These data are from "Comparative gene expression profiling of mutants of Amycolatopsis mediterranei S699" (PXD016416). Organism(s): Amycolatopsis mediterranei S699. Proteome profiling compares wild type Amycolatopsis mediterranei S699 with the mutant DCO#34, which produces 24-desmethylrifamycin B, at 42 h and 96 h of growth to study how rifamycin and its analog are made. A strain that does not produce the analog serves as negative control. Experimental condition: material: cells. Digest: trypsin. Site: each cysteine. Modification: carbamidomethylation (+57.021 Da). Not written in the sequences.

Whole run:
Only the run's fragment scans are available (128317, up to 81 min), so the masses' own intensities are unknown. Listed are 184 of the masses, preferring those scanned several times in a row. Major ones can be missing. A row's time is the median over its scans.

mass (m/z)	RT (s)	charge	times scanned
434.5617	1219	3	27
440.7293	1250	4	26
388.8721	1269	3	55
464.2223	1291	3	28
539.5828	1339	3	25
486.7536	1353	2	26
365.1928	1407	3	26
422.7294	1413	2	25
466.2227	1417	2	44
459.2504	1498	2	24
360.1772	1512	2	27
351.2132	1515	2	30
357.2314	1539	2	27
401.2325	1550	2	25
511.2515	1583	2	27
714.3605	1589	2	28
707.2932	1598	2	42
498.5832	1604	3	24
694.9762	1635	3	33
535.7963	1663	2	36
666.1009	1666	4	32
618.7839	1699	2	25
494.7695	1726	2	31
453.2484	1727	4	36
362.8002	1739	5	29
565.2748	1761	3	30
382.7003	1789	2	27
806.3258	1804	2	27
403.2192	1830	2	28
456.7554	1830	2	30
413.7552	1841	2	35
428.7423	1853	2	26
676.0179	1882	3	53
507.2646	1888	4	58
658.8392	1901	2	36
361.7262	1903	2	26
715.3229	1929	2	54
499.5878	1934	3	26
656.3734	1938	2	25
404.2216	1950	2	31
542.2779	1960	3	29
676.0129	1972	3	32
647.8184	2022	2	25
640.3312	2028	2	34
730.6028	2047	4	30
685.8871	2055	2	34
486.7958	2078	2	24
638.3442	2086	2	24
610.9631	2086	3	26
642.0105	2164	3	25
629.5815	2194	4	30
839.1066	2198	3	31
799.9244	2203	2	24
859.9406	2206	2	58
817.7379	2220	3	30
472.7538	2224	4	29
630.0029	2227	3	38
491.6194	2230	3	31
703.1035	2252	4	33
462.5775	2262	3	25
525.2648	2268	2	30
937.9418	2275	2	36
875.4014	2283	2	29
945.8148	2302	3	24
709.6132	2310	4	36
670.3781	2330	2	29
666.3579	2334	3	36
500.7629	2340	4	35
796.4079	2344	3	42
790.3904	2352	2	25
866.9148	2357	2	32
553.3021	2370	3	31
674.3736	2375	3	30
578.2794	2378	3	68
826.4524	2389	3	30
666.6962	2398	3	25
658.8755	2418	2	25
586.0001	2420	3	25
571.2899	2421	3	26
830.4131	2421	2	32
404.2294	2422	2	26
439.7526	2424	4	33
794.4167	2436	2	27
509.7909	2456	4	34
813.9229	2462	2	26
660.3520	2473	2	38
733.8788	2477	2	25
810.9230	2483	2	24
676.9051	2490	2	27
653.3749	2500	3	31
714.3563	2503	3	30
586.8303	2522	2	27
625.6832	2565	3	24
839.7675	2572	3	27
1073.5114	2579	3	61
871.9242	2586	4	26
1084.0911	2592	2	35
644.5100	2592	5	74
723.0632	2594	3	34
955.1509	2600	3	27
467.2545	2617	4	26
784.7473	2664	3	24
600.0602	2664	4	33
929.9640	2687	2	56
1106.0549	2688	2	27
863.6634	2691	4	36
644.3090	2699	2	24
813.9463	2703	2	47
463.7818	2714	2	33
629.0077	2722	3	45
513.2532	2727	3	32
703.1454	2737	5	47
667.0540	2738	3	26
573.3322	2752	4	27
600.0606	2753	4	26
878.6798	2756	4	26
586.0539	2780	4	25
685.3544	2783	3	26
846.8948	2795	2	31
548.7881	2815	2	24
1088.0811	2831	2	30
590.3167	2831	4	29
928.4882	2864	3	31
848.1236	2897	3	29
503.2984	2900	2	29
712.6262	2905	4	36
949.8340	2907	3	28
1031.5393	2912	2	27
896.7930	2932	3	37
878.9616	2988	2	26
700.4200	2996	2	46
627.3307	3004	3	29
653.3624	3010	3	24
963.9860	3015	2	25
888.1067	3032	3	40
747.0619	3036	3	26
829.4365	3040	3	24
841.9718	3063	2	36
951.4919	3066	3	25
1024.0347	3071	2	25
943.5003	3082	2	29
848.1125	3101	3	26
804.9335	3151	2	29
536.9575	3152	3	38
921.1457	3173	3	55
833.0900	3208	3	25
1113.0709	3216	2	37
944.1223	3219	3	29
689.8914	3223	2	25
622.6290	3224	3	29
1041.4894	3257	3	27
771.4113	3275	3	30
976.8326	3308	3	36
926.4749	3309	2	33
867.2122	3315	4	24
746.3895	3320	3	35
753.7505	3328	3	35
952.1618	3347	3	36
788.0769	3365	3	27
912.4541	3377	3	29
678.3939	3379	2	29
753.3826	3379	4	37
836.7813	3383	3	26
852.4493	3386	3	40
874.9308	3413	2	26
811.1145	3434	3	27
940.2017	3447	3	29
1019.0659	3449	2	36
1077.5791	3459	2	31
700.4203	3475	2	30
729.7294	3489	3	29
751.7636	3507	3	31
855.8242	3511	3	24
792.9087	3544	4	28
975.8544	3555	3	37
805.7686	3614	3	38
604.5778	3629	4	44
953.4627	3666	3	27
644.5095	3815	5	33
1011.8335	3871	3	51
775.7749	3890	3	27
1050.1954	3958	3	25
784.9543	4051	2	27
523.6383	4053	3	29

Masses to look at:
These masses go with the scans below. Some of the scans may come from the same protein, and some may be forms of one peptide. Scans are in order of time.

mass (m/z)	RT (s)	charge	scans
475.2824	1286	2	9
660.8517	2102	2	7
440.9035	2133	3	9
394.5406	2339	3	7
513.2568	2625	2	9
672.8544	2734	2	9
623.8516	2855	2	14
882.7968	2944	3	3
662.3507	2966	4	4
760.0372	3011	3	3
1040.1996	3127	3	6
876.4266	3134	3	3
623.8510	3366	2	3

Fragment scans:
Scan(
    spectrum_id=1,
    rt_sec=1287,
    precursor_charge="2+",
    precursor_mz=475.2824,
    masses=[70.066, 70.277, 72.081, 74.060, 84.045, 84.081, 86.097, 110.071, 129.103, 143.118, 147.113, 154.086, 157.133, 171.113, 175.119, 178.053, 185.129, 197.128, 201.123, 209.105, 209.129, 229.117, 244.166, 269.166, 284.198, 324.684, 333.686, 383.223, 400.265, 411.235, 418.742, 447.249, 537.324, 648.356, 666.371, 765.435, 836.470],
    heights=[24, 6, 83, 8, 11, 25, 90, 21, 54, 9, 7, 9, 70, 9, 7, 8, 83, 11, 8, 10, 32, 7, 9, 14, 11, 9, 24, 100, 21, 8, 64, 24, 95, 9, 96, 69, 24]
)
Top candidate: LAVEHRPK
Reliability: firm
Annotated peaks: 70.066 [imm. P], 72.081 [imm. V], 84.045 [imm. E-H2O], 84.081 [imm. K-NH3], 86.097 [imm. L/I], 110.071 [imm. H], 129.103 [y1-H2O], 143.118 [AV-CO internal], 147.113 [y1], 157.133 [a2], 171.113 [AV internal], 185.129 [b2], 201.123 [VE-CO internal], 229.117 [VE internal], 244.166 [y2], 269.166 [y4++], 284.198 [b3], 324.684 [y5-H2O++], 333.686 [y5++], 383.223 [y6++], 400.265 [y3], 418.742 [y7++], 537.324 [y4], 648.356 [y5-H2O], 666.371 [y5], 765.435 [y6], 836.470 [y7]

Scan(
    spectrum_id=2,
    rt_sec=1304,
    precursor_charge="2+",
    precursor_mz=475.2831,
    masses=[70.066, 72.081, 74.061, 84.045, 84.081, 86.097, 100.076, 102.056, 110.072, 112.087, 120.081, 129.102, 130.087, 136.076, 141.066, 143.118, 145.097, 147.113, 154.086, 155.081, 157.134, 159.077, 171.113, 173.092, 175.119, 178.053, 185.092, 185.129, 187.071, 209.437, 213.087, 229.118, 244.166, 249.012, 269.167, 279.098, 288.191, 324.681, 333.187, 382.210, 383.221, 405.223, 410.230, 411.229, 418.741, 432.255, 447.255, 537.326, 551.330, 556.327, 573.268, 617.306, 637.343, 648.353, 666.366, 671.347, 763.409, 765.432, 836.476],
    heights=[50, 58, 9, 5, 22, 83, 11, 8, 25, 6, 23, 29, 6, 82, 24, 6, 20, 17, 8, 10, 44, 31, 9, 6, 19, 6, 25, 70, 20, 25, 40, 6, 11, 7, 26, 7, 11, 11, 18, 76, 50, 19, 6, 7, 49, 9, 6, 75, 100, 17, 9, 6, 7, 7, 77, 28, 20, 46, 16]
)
The same precursor as scan 1 and at about the same time. Recurring here: that scan's y2, y4, y4++, y5, y6, y6++, y7 and y7++.
Top candidate: LAVEHRPK
Reliability: firm
Annotated peaks: 70.066 [imm. P], 72.081 [imm. V], 84.045 [imm. E-H2O], 84.081 [imm. K-NH3], 86.097 [imm. L/I], 102.056 [imm. E], 110.072 [imm. H], 112.087 [imm. R-NH3], 129.102 [y1-H2O], 130.087 [y1-NH3], 143.118 [AV-CO internal], 147.113 [y1], 157.134 [a2], 171.113 [AV internal], 185.129 [b2], 229.118 [VE internal], 244.166 [y2], 269.167 [y4++], 324.681 [y5-H2O++], 383.221 [y6++], 410.230 [y7-NH3++], 418.741 [y7++], 537.326 [y4], 648.353 [y5-H2O], 666.366 [y5], 765.432 [y6], 836.476 [y7]

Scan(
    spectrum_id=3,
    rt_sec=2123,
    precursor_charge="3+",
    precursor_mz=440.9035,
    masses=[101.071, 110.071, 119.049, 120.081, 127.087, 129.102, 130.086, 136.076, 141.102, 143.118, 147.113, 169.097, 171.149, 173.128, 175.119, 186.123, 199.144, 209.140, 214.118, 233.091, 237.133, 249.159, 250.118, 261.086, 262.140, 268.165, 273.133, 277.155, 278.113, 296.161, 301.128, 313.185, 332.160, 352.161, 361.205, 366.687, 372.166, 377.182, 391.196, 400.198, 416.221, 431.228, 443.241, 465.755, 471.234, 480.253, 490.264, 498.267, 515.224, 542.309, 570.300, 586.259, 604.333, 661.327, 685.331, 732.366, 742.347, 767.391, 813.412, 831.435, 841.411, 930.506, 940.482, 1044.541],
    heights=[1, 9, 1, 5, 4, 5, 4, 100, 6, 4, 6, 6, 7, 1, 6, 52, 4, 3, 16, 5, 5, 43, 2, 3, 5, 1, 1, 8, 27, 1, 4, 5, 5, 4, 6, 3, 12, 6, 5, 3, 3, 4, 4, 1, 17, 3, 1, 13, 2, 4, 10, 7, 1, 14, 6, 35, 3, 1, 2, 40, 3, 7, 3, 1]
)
Top candidate: LYNVVAYHVDK
Reliability: firm
Annotated peaks: 110.071 [imm. H], 129.102 [y1-H2O], 130.086 [y1-NH3], 136.076 [imm. Y], 147.113 [y1], 171.149 [VV-CO internal], 186.123 [NV-CO internal], 199.144 [VV internal], 209.140 [HV-CO internal], 214.118 [NV internal], 237.133 [HV internal], 249.159 [a2], 250.118 [YN-CO internal], 262.140 [y2], 273.133 [YH-CO internal], 277.155 [b2], 278.113 [YN internal], 301.128 [YH internal], 313.185 [NVV internal], 352.161 [HVD internal], 361.205 [y3], 366.687 [y6++], 372.166 [AYH internal], 377.182 [YNV internal], 391.196 [b3], 400.198 [YHV internal], 416.221 [y7++], 465.755 [y8++], 471.234 [VAYH internal], 480.253 [y4-H2O], 490.264 [b4], 498.267 [y4], 515.224 [YHVD internal], 661.327 [y5], 732.366 [y6], 831.435 [y7], 930.506 [y8], 1044.541 [y9]

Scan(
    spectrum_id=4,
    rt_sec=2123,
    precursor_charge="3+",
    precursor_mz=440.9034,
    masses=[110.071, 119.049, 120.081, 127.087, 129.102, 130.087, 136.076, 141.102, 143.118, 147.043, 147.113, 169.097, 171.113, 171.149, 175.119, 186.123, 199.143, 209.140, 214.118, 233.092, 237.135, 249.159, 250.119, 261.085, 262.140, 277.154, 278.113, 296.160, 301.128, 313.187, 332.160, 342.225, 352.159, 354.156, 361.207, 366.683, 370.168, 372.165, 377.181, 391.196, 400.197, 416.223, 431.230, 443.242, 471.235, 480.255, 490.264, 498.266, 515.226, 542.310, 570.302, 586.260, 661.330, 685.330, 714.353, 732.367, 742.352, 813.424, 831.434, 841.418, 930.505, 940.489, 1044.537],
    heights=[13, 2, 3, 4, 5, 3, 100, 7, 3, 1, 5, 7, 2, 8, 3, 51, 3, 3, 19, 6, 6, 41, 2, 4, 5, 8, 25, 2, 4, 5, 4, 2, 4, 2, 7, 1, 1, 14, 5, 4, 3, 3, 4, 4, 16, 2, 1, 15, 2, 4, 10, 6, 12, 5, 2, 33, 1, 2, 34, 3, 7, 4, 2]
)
Same precursor as scan 3 and at about the same time. Shared peaks include scan 3's y4, y5, y6, y6++, y7, y7++, y8 and y9.
Top candidate: LYNVVAYHVDK
Reliability: firm
Annotated peaks: 110.071 [imm. H], 129.102 [y1-H2O], 130.087 [y1-NH3], 136.076 [imm. Y], 143.118 [VA-CO internal], 147.113 [y1], 171.113 [VA internal], 171.149 [VV-CO internal], 186.123 [NV-CO internal], 199.143 [VV internal], 209.140 [HV-CO internal], 214.118 [NV internal], 237.135 [HV internal], 249.159 [a2], 250.119 [YN-CO internal], 262.140 [y2], 277.154 [b2], 278.113 [YN internal], 301.128 [YH internal], 313.187 [NVV internal], 352.159 [HVD internal], 361.207 [y3], 366.683 [y6++], 372.165 [AYH internal], 377.181 [YNV internal], 391.196 [b3], 400.197 [YHV internal], 416.223 [y7++], 471.235 [VAYH internal], 480.255 [y4-H2O], 490.264 [b4], 498.266 [y4], 515.226 [YHVD internal], 661.330 [y5], 714.353 [y6-H2O], 732.367 [y6], 813.424 [y7-H2O], 831.434 [y7], 930.505 [y8], 1044.537 [y9]

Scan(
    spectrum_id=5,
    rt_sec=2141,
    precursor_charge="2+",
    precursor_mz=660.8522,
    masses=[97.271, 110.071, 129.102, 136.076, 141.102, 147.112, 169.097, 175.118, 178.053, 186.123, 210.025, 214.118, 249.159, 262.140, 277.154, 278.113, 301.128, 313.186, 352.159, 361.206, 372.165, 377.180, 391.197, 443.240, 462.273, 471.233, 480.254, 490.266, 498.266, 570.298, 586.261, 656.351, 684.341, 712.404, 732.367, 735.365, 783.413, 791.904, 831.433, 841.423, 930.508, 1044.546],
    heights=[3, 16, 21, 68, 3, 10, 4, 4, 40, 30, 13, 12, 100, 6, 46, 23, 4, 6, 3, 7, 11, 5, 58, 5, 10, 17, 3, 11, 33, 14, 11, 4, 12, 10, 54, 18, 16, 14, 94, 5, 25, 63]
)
The same neutral mass as scan 3, in a different charge state and at about the same time. Recurring here: scan 3's y1, y2, y3, y4, y6, y7, y8 and y9.
Top candidate: LYNVVAYHVDK
Reliability: firm
Annotated peaks: 110.071 [imm. H], 129.102 [y1-H2O], 136.076 [imm. Y], 147.112 [y1], 186.123 [NV-CO internal], 214.118 [NV internal], 249.159 [a2], 262.140 [y2], 277.154 [b2], 278.113 [YN internal], 301.128 [YH internal], 313.186 [NVV internal], 352.159 [HVD internal], 361.206 [y3], 372.165 [AYH internal], 377.180 [YNV internal], 391.197 [b3], 462.273 [a4], 471.233 [VAYH internal], 480.254 [y4-H2O], 490.266 [b4], 498.266 [y4], 732.367 [y6], 831.433 [y7], 930.508 [y8], 1044.546 [y9]

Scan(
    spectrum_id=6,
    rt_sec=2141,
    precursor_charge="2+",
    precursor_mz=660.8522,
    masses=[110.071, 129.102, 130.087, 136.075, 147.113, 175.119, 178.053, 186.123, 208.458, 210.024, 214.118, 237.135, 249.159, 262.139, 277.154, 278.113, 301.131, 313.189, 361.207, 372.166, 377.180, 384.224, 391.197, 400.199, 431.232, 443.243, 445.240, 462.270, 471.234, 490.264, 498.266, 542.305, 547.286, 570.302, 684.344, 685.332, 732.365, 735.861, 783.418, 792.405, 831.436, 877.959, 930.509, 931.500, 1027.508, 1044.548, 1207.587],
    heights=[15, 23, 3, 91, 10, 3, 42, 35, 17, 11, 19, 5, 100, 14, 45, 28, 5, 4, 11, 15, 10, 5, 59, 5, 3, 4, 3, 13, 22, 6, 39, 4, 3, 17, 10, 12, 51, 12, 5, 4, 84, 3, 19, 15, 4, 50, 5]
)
The same precursor as scan 5 and at about the same time. Recurring here: scan 5's y1, y2, y3, y4, y6, y7, y8 and y9.
Top candidate: LYNVVAYHVDK
Reliability: firm
Annotated peaks: 110.071 [imm. H], 129.102 [y1-H2O], 130.087 [y1-NH3], 136.075 [imm. Y], 147.113 [y1], 186.123 [NV-CO internal], 214.118 [NV internal], 237.135 [HV internal], 249.159 [a2], 262.139 [y2], 277.154 [b2], 278.113 [YN internal], 301.131 [YH internal], 313.189 [NVV internal], 361.207 [y3], 372.166 [AYH internal], 377.180 [YNV internal], 384.224 [NVVA internal], 391.197 [b3], 400.199 [YHV internal], 462.270 [a4], 471.234 [VAYH internal], 490.264 [b4], 498.266 [y4], 732.365 [y6], 831.436 [y7], 930.509 [y8], 1044.548 [y9]

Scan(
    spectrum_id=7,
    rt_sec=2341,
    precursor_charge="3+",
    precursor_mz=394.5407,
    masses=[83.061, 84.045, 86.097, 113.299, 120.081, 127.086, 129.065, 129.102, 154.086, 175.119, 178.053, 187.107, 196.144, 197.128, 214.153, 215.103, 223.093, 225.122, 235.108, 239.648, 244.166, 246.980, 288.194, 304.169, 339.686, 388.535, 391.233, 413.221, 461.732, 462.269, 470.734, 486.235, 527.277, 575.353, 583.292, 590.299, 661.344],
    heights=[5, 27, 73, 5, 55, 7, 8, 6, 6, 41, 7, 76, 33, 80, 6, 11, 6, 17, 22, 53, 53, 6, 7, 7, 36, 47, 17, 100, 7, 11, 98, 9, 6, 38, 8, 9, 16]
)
Top candidate: QLDFAEFRR
Reliability: firm
Annotated peaks: 84.045 [imm. E-H2O], 86.097 [imm. L/I], 120.081 [imm. F], 175.119 [y1], 214.153 [a2], 225.122 [b2-NH3], 239.648 [y3++], 304.169 [y4++], 339.686 [y5++], 388.535 [parent-H2O+++], 413.221 [y6++], 461.732 [y7-H2O++], 470.734 [y7++], 486.235 [b4-H2O], 527.277 [y8++], 590.299 [y4-NH3], 661.344 [y5-NH3]

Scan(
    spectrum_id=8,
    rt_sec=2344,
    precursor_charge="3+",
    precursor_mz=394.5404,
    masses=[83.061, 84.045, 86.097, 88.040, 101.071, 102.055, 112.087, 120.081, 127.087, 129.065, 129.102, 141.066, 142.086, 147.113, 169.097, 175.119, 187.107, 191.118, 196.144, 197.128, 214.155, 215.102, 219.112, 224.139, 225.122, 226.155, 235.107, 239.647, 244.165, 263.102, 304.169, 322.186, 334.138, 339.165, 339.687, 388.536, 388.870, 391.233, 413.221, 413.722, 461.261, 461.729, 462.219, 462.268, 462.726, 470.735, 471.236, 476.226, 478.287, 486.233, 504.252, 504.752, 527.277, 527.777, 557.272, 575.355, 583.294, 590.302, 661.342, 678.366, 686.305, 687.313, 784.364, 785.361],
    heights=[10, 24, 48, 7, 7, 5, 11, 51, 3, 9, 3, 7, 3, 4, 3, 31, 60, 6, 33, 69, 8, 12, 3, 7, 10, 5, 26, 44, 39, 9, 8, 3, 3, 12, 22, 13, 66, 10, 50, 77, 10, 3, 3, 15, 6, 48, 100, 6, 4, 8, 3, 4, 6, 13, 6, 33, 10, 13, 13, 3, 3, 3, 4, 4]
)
Same precursor as scan 7 and at about the same time. Shared peaks include that scan's y1, y3++, y4++, y5++, y6++, y7++ and y8++.
Top candidate: QLDFAEFRR
Reliability: firm
Annotated peaks: 84.045 [imm. E-H2O], 86.097 [imm. L/I], 88.040 [imm. D], 101.071 [a1], 102.055 [imm. E], 112.087 [imm. R-NH3], 120.081 [imm. F], 175.119 [y1], 191.118 [FA-CO internal], 214.155 [a2], 219.112 [FA internal], 224.139 [b2-H2O], 225.122 [b2-NH3], 235.107 [DF-CO internal], 239.647 [y3++], 263.102 [DF internal], 304.169 [y4++], 334.138 [DFA internal], 339.165 [b3-H2O], 339.687 [y5++], 388.536 [parent-H2O+++], 413.221 [y6++], 461.261 [y3-NH3], 461.729 [y7-H2O++], 462.219 [y7-NH3++], 470.735 [y7++], 478.287 [y3], 486.233 [b4-H2O], 504.252 [AEFR internal], 527.277 [y8++], 557.272 [b5-H2O], 590.302 [y4-NH3], 661.342 [y5-NH3], 678.366 [y5]

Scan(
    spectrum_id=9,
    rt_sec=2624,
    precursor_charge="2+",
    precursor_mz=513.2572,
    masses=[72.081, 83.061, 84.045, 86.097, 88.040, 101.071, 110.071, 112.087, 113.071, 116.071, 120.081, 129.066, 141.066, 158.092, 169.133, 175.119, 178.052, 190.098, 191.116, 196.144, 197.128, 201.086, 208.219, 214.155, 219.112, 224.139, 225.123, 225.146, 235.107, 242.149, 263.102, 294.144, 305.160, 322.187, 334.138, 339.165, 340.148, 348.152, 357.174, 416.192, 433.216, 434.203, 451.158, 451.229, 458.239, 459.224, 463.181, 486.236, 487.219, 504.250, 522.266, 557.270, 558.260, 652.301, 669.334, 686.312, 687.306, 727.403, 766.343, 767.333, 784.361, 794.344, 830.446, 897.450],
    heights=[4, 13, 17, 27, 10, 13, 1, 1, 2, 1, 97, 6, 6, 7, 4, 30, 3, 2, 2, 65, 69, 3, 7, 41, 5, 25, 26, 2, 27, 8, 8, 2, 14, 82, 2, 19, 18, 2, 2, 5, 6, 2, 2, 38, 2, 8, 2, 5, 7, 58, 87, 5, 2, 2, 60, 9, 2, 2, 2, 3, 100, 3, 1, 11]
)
Against scan 8, this peptide measures about 156.10 Da lighter. The peaks in common include that scan's y1. Moved by the same mass: scan 8's y3 to 322.187 (y2 here), y5 to 522.266 (y4 here).
Top candidate: QLDFAEFR
Reliability: firm
Annotated peaks: 84.045 [imm. E-H2O], 86.097 [imm. L/I], 88.040 [imm. D], 101.071 [a1], 112.087 [imm. R-NH3], 120.081 [imm. F], 158.092 [y1-NH3], 175.119 [y1], 191.116 [FA-CO internal], 201.086 [AE internal], 214.155 [a2], 219.112 [FA internal], 224.139 [b2-H2O], 225.123 [b2-NH3], 235.107 [DF-CO internal], 242.149 [b2], 263.102 [DF internal], 305.160 [y2-NH3], 322.187 [y2], 334.138 [DFA internal], 339.165 [b3-H2O], 340.148 [b3-NH3], 348.152 [FAE internal], 357.174 [b3], 433.216 [y3-H2O], 434.203 [y3-NH3], 451.229 [y3], 463.181 [DFAE internal], 486.236 [b4-H2O], 487.219 [b4-NH3], 522.266 [y4], 557.270 [b5-H2O], 558.260 [b5-NH3], 652.301 [y5-NH3], 669.334 [y5], 686.312 [b6-H2O], 766.343 [y6-H2O], 767.333 [y6-NH3], 784.361 [y6], 897.450 [y7]

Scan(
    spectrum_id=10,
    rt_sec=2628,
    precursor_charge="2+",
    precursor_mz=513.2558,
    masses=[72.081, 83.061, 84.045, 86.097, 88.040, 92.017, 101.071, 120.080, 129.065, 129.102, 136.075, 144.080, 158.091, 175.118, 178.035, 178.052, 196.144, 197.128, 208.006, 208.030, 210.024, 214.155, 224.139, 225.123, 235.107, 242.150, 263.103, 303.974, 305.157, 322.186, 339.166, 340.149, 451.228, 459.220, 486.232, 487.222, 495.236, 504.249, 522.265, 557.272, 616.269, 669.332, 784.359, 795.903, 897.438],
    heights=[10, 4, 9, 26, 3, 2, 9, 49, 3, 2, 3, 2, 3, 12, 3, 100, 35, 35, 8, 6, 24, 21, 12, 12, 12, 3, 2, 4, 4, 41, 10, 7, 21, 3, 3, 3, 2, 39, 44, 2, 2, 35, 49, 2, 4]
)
Same precursor as scan 9 and at about the same time. Recurring here: scan 9's b2, y1, y2, y3, y4, y5, y6 and y7.
Top candidate: QLDFAEFR
Reliability: firm
Annotated peaks: 84.045 [imm. E-H2O], 86.097 [imm. L/I], 88.040 [imm. D], 101.071 [a1], 120.080 [imm. F], 158.091 [y1-NH3], 175.118 [y1], 214.155 [a2], 224.139 [b2-H2O], 225.123 [b2-NH3], 235.107 [DF-CO internal], 242.150 [b2], 263.103 [DF internal], 305.157 [y2-NH3], 322.186 [y2], 339.166 [b3-H2O], 340.149 [b3-NH3], 451.228 [y3], 486.232 [b4-H2O], 487.222 [b4-NH3], 504.249 [b4], 522.265 [y4], 557.272 [b5-H2O], 669.332 [y5], 784.359 [y6], 897.438 [y7]

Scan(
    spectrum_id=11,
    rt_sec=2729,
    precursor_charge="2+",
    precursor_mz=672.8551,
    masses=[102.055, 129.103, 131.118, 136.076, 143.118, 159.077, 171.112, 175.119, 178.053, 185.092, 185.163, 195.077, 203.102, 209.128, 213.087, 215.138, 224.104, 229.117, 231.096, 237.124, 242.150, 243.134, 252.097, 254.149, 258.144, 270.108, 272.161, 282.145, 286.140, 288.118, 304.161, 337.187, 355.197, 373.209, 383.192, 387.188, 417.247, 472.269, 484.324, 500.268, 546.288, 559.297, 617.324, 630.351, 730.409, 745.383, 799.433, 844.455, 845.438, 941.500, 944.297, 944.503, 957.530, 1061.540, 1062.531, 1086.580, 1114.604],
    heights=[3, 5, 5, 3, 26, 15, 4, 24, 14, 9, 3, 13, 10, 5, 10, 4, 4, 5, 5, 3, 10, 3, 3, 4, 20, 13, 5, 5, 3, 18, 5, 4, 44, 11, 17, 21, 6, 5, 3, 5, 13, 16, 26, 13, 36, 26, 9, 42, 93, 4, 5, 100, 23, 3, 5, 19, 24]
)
Top candidate: ETGIVDLAEIER
Reliability: firm
Annotated peaks: 102.055 [a1], 143.118 [GI-CO internal], 171.112 [GI internal], 175.119 [y1], 203.102 [a2], 213.087 [b2-H2O], 215.138 [EI-CO internal], 229.117 [DL internal], 231.096 [b2], 243.134 [EI internal], 254.149 [TGI-H2O internal], 270.108 [b3-H2O], 272.161 [TGI internal], 288.118 [b3], 304.161 [y2], 383.192 [b4-H2O], 417.247 [y3], 500.268 [b5], 546.288 [y4], 617.324 [y5], 730.409 [y6], 845.438 [y7], 944.503 [y8], 1114.604 [y10]
Probable second peptide in the scan: TGVEIVDAALAER (2+), giving 159.077 [b2], 258.144 [b3], 387.188 [b4], 630.351 [y6], 745.383 [y7], 844.455 [y8], 957.530 [y9], 1086.580 [y10]

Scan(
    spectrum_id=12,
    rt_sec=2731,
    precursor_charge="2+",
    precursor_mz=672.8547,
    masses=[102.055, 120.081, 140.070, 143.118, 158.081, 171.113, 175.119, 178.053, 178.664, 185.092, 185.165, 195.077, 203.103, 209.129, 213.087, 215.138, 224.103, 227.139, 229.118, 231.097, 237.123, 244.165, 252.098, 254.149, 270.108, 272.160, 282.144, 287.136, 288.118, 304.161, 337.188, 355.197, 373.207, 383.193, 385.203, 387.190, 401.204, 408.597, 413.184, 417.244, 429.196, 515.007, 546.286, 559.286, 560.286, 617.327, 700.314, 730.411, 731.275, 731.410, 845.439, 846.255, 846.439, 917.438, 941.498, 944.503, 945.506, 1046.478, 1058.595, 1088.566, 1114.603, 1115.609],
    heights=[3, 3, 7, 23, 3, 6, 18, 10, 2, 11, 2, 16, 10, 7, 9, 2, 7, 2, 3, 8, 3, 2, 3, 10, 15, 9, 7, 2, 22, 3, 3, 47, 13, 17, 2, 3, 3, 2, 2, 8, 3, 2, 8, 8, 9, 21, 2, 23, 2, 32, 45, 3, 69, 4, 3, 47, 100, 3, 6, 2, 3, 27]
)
The same precursor as scan 11 and at about the same time. The peaks in common include scan 11's y2, y3, y4, y5, y6, y7, y8 and y10.
Top candidate: ETGIVDLAEIER
Reliability: firm
Annotated peaks: 102.055 [a1], 175.119 [y1], 203.103 [a2], 213.087 [b2-H2O], 231.097 [b2], 254.149 [TGI-H2O internal], 270.108 [b3-H2O], 272.160 [TGI internal], 287.136 [y2-NH3], 288.118 [b3], 304.161 [y2], 373.207 [a4], 383.193 [b4-H2O], 401.204 [b4], 417.244 [y3], 429.196 [DLAE internal], 546.286 [y4], 617.327 [y5], 730.411 [y6], 845.439 [y7], 944.503 [y8], 1114.603 [y10]

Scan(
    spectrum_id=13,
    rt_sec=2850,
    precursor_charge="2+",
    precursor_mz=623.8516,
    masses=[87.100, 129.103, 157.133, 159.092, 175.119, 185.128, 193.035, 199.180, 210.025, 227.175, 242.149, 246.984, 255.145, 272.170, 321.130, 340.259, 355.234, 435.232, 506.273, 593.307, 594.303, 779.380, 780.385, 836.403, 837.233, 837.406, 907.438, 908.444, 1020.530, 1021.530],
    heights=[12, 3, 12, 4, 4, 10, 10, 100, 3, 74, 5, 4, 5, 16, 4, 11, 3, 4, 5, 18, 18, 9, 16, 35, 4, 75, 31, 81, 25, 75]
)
Top candidate: LIIAGWSAYPR
Reliability: firm
Annotated peaks: 157.133 [IA-CO internal], 159.092 [imm. W], 175.119 [y1], 185.128 [IA internal], 199.180 [a2], 227.175 [b2], 242.149 [IAG internal], 255.145 [y2-NH3], 272.170 [y2], 340.259 [b3], 355.234 [IIAG internal], 435.232 [y3], 506.273 [y4], 593.307 [y5], 779.380 [y6], 836.403 [y7], 907.438 [y8], 1020.530 [y9]

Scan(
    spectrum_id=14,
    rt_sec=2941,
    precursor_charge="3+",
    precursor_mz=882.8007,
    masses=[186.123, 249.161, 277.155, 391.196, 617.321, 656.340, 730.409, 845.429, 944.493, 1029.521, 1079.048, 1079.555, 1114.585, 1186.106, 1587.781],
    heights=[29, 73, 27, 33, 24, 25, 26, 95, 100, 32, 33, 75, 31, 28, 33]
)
Relative to scan 11, the neutral mass is about 1301.68 Da heavier. Shared peaks include scan 11's y5, y6, y7, y8 and y10.
Top candidate: LYNVVAYHVDKETGIVDLAEIER
Reliability: good
Annotated peaks: 249.161 [a2], 277.155 [b2], 391.196 [b3], 617.321 [y5], 730.409 [y6], 845.429 [y7], 944.493 [y8], 1029.521 [y18++], 1079.048 [y19++], 1079.555 [y19++ isotope], 1114.585 [y10], 1587.781 [y14]

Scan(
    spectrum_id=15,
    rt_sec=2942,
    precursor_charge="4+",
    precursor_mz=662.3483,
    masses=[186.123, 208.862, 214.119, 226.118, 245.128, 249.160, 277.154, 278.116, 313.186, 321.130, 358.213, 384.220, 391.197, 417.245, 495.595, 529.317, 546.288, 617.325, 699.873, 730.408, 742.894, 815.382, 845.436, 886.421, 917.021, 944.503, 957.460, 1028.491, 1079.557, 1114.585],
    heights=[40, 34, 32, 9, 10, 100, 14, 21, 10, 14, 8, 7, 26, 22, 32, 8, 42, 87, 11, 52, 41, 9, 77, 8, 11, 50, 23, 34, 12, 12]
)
Same neutral mass as scan 14, at another charge and at about the same time. The peaks in common include scan 14's b2, b3, y5, y6, y7 and y8.
Top candidate: LYNVVAYHVDKETGIVDLAEIER
Reliability: good
Annotated peaks: 186.123 [NV-CO internal], 214.119 [NV internal], 249.160 [a2], 277.154 [b2], 313.186 [NVV internal], 384.220 [NVVA internal], 391.197 [b3], 417.245 [y3], 546.288 [y4], 617.325 [y5], 730.408 [y6], 845.436 [y7], 944.503 [y8]

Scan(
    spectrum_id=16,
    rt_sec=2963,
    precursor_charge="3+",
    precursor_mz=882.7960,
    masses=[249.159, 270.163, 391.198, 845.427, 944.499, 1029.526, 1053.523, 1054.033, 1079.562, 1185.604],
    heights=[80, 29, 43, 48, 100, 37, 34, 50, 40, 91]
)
The same neutral mass as scan 15, at another charge and at about the same time. Recurring here: scan 15's b3, y7 and y8.
Top candidate: LYNVVAYHVDKETGIVDLAEIER
Reliability: tentative
Annotated peaks: 249.159 [a2], 391.198 [b3], 845.427 [y7], 944.499 [y8], 1029.526 [y18++], 1185.604 [y21++]

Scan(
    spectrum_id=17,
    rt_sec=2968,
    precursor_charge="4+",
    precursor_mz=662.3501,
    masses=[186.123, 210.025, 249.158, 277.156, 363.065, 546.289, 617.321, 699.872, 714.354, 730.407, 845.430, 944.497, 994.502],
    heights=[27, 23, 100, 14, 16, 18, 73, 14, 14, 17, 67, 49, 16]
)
Same precursor as scan 15 and at about the same time. The peaks in common include that scan's b2, y4, y5, y6, y7 and y8.
Top candidate: LYNVVAYHVDKETGIVDLAEIER
Reliability: good
Annotated peaks: 249.158 [a2], 277.156 [b2], 546.289 [y4], 617.321 [y5], 730.407 [y6], 845.430 [y7], 944.497 [y8]

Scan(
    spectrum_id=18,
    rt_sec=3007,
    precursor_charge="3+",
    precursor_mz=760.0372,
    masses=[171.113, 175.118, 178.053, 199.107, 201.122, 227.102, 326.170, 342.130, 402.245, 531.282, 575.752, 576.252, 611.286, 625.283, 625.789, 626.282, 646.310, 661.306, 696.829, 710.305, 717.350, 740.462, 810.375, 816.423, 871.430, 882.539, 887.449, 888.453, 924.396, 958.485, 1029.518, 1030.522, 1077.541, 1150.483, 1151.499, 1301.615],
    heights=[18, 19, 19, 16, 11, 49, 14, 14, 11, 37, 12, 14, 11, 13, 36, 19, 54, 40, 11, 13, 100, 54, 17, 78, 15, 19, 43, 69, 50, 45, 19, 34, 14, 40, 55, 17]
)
Top candidate: DQHLSEVDPEVAAAVADELNR
Reliability: firm
Annotated peaks: 171.113 [VA internal], 175.118 [y1], 199.107 [PE-CO internal], 201.122 [LS internal], 227.102 [PE internal], 326.170 [PEV internal], 342.130 [DPE internal], 402.245 [y3], 531.282 [y4], 575.752 [b10++], 576.252 [b10++ isotope], 625.283 [b11++], 646.310 [y5], 710.305 [b6], 717.350 [y6], 816.423 [y7], 887.449 [y8], 924.396 [b8], 958.485 [y9], 1029.518 [y10], 1150.483 [b10]

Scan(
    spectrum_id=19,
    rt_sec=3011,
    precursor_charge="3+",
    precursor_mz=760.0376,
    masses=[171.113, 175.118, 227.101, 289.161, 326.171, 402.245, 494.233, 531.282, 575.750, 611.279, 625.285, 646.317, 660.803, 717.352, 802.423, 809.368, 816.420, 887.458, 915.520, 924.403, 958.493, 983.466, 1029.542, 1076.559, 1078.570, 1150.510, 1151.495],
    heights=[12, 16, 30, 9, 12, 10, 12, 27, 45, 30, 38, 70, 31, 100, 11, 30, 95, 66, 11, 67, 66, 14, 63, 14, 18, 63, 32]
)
Same precursor as scan 18 and at about the same time. Recurring here: scan 18's y1, y3, y4, y5, y6, y7, y8 and y9.
Top candidate: DQHLSEVDPEVAAAVADELNR
Reliability: firm
Annotated peaks: 171.113 [VA internal], 175.118 [y1], 227.101 [PE internal], 289.161 [y2], 326.171 [PEV internal], 402.245 [y3], 494.233 [b4], 531.282 [y4], 575.750 [b10++], 625.285 [b11++], 646.317 [y5], 660.803 [b12++], 717.352 [y6], 809.368 [b7], 816.420 [y7], 887.458 [y8], 924.403 [b8], 958.493 [y9], 1029.542 [y10], 1150.510 [b10]

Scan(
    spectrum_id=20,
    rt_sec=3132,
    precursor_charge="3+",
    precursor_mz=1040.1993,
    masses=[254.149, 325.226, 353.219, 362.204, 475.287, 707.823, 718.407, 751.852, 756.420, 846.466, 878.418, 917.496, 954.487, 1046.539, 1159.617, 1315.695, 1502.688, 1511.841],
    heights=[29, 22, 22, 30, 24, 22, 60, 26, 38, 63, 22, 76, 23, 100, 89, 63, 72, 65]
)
Top candidate: QQTTLEMIASENFAPLSVLQAQGSVLTNK
Reliability: tentative
Annotated peaks: 362.204 [y3], 475.287 [y4], 718.407 [y7], 846.466 [y8], 917.496 [y9]

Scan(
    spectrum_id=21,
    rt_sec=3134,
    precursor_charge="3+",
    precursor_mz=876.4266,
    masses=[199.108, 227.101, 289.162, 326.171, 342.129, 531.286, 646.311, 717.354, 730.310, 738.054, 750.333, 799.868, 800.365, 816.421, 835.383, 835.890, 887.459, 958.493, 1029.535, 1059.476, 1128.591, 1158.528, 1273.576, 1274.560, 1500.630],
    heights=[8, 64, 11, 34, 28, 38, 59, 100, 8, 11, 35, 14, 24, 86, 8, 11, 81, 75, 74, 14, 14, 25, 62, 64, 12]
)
Against scan 19, the neutral mass is about 349.17 Da heavier. Recurring here: that scan's y2, y4, y5, y6, y7, y8, y9 and y10. Moved by the same mass, divided by the ion's charge: that scan's b7 to 1158.528 (b10 here), b8 to 1273.576 (b11 here), b10++ to 750.333 (b13++ here), b11++ to 799.868 (b14++ here), b12++ to 835.383 (b15++ here).
Top candidate: TTFDQHLSEVDPEVAAAVADELNR
Reliability: firm
Annotated peaks: 199.108 [PE-CO internal], 227.101 [PE internal], 289.162 [y2], 326.171 [PEV internal], 342.129 [DPE internal], 531.286 [y4], 646.311 [y5], 717.354 [y6], 730.310 [b6], 750.333 [b13++], 799.868 [b14++], 800.365 [b14++ isotope], 816.421 [y7], 835.383 [b15++], 835.890 [b15++ isotope], 887.459 [y8], 958.493 [y9], 1029.535 [y10], 1059.476 [b9], 1128.591 [y11], 1158.528 [b10], 1273.576 [b11]

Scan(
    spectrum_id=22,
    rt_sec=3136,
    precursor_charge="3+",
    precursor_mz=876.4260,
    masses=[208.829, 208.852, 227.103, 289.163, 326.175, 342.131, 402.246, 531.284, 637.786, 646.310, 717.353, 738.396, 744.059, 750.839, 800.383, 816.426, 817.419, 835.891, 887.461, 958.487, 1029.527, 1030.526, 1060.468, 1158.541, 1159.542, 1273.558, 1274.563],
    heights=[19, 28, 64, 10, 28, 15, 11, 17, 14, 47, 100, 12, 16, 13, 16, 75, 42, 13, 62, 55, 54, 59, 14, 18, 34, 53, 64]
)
The same precursor as scan 21 and at about the same time. Recurring here: scan 21's y2, y4, y5, y6, y7, y8, y9 and y10.
Top candidate: TTFDQHLSEVDPEVAAAVADELNR
Reliability: good
Annotated peaks: 227.103 [PE internal], 289.163 [y2], 342.131 [DPE internal], 402.246 [y3], 531.284 [y4], 646.310 [y5], 717.353 [y6], 816.426 [y7], 887.461 [y8], 958.487 [y9], 1029.527 [y10], 1030.526 [y10 isotope], 1158.541 [b10], 1273.558 [b11], 1274.563 [b11 isotope]

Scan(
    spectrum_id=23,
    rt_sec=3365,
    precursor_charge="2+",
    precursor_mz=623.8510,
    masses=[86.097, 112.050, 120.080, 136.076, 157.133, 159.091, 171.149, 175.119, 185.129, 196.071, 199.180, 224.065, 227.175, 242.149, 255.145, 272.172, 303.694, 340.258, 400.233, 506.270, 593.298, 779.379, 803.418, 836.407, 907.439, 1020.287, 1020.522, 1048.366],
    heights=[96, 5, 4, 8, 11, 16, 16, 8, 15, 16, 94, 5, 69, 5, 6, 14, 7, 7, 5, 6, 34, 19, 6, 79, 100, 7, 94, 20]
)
Same precursor as scan 13, but 9 min later. The peaks in common include that scan's y1, y2, y4, y5, y6, y7, y8 and y9.
Top candidate: LIIAGWSAYPR
Reliability: firm
Annotated peaks: 86.097 [imm. L/I], 136.076 [imm. Y], 157.133 [IA-CO internal], 159.091 [imm. W], 175.119 [y1], 185.129 [IA internal], 199.180 [a2], 227.175 [b2], 242.149 [IAG internal], 255.145 [y2-NH3], 272.172 [y2], 340.258 [b3], 506.270 [y4], 593.298 [y5], 779.379 [y6], 836.407 [y7], 907.439 [y8], 1020.522 [y9]

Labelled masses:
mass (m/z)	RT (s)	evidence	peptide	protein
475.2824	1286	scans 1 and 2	LAVEHRPK	glyA
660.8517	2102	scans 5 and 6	LYNVVAYHVDK	glyA
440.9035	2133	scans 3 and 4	LYNVVAYHVDK	glyA
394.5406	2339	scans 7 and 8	QLDFAEFRR	glyA
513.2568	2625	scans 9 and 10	QLDFAEFR	glyA
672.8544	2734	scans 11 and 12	ETGIVDLAEIER	glyA
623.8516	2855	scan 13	LIIAGWSAYPR	glyA
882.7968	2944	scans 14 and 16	LYNVVAYHVDKETGIVDLAEIER	glyA
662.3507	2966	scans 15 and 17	LYNVVAYHVDKETGIVDLAEIER	glyA
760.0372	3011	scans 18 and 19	DQHLSEVDPEVAAAVADELNR	glyA
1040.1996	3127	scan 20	QQTTLEMIASENFAPLSVLQAQGSVLTNK (uncertain)	a variant or close relative of glyA, if the peptide is right
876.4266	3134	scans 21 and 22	TTFDQHLSEVDPEVAAAVADELNR	glyA
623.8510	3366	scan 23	LIIAGWSAYPR	glyA

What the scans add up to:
- Scans 1, 2, 3, 4, 5, 6, 7, 8, 9, 10, 11, 12, 13, 14, 15, 17, 18, 19, 21, 22 and 23: 9 peptides of Serine hydroxymethyltransferase (glyA, A0A9R0U773). These scans cover residues 2-25 and 139-189 of its 424 residues. Scans 16 and 20 may belong here too.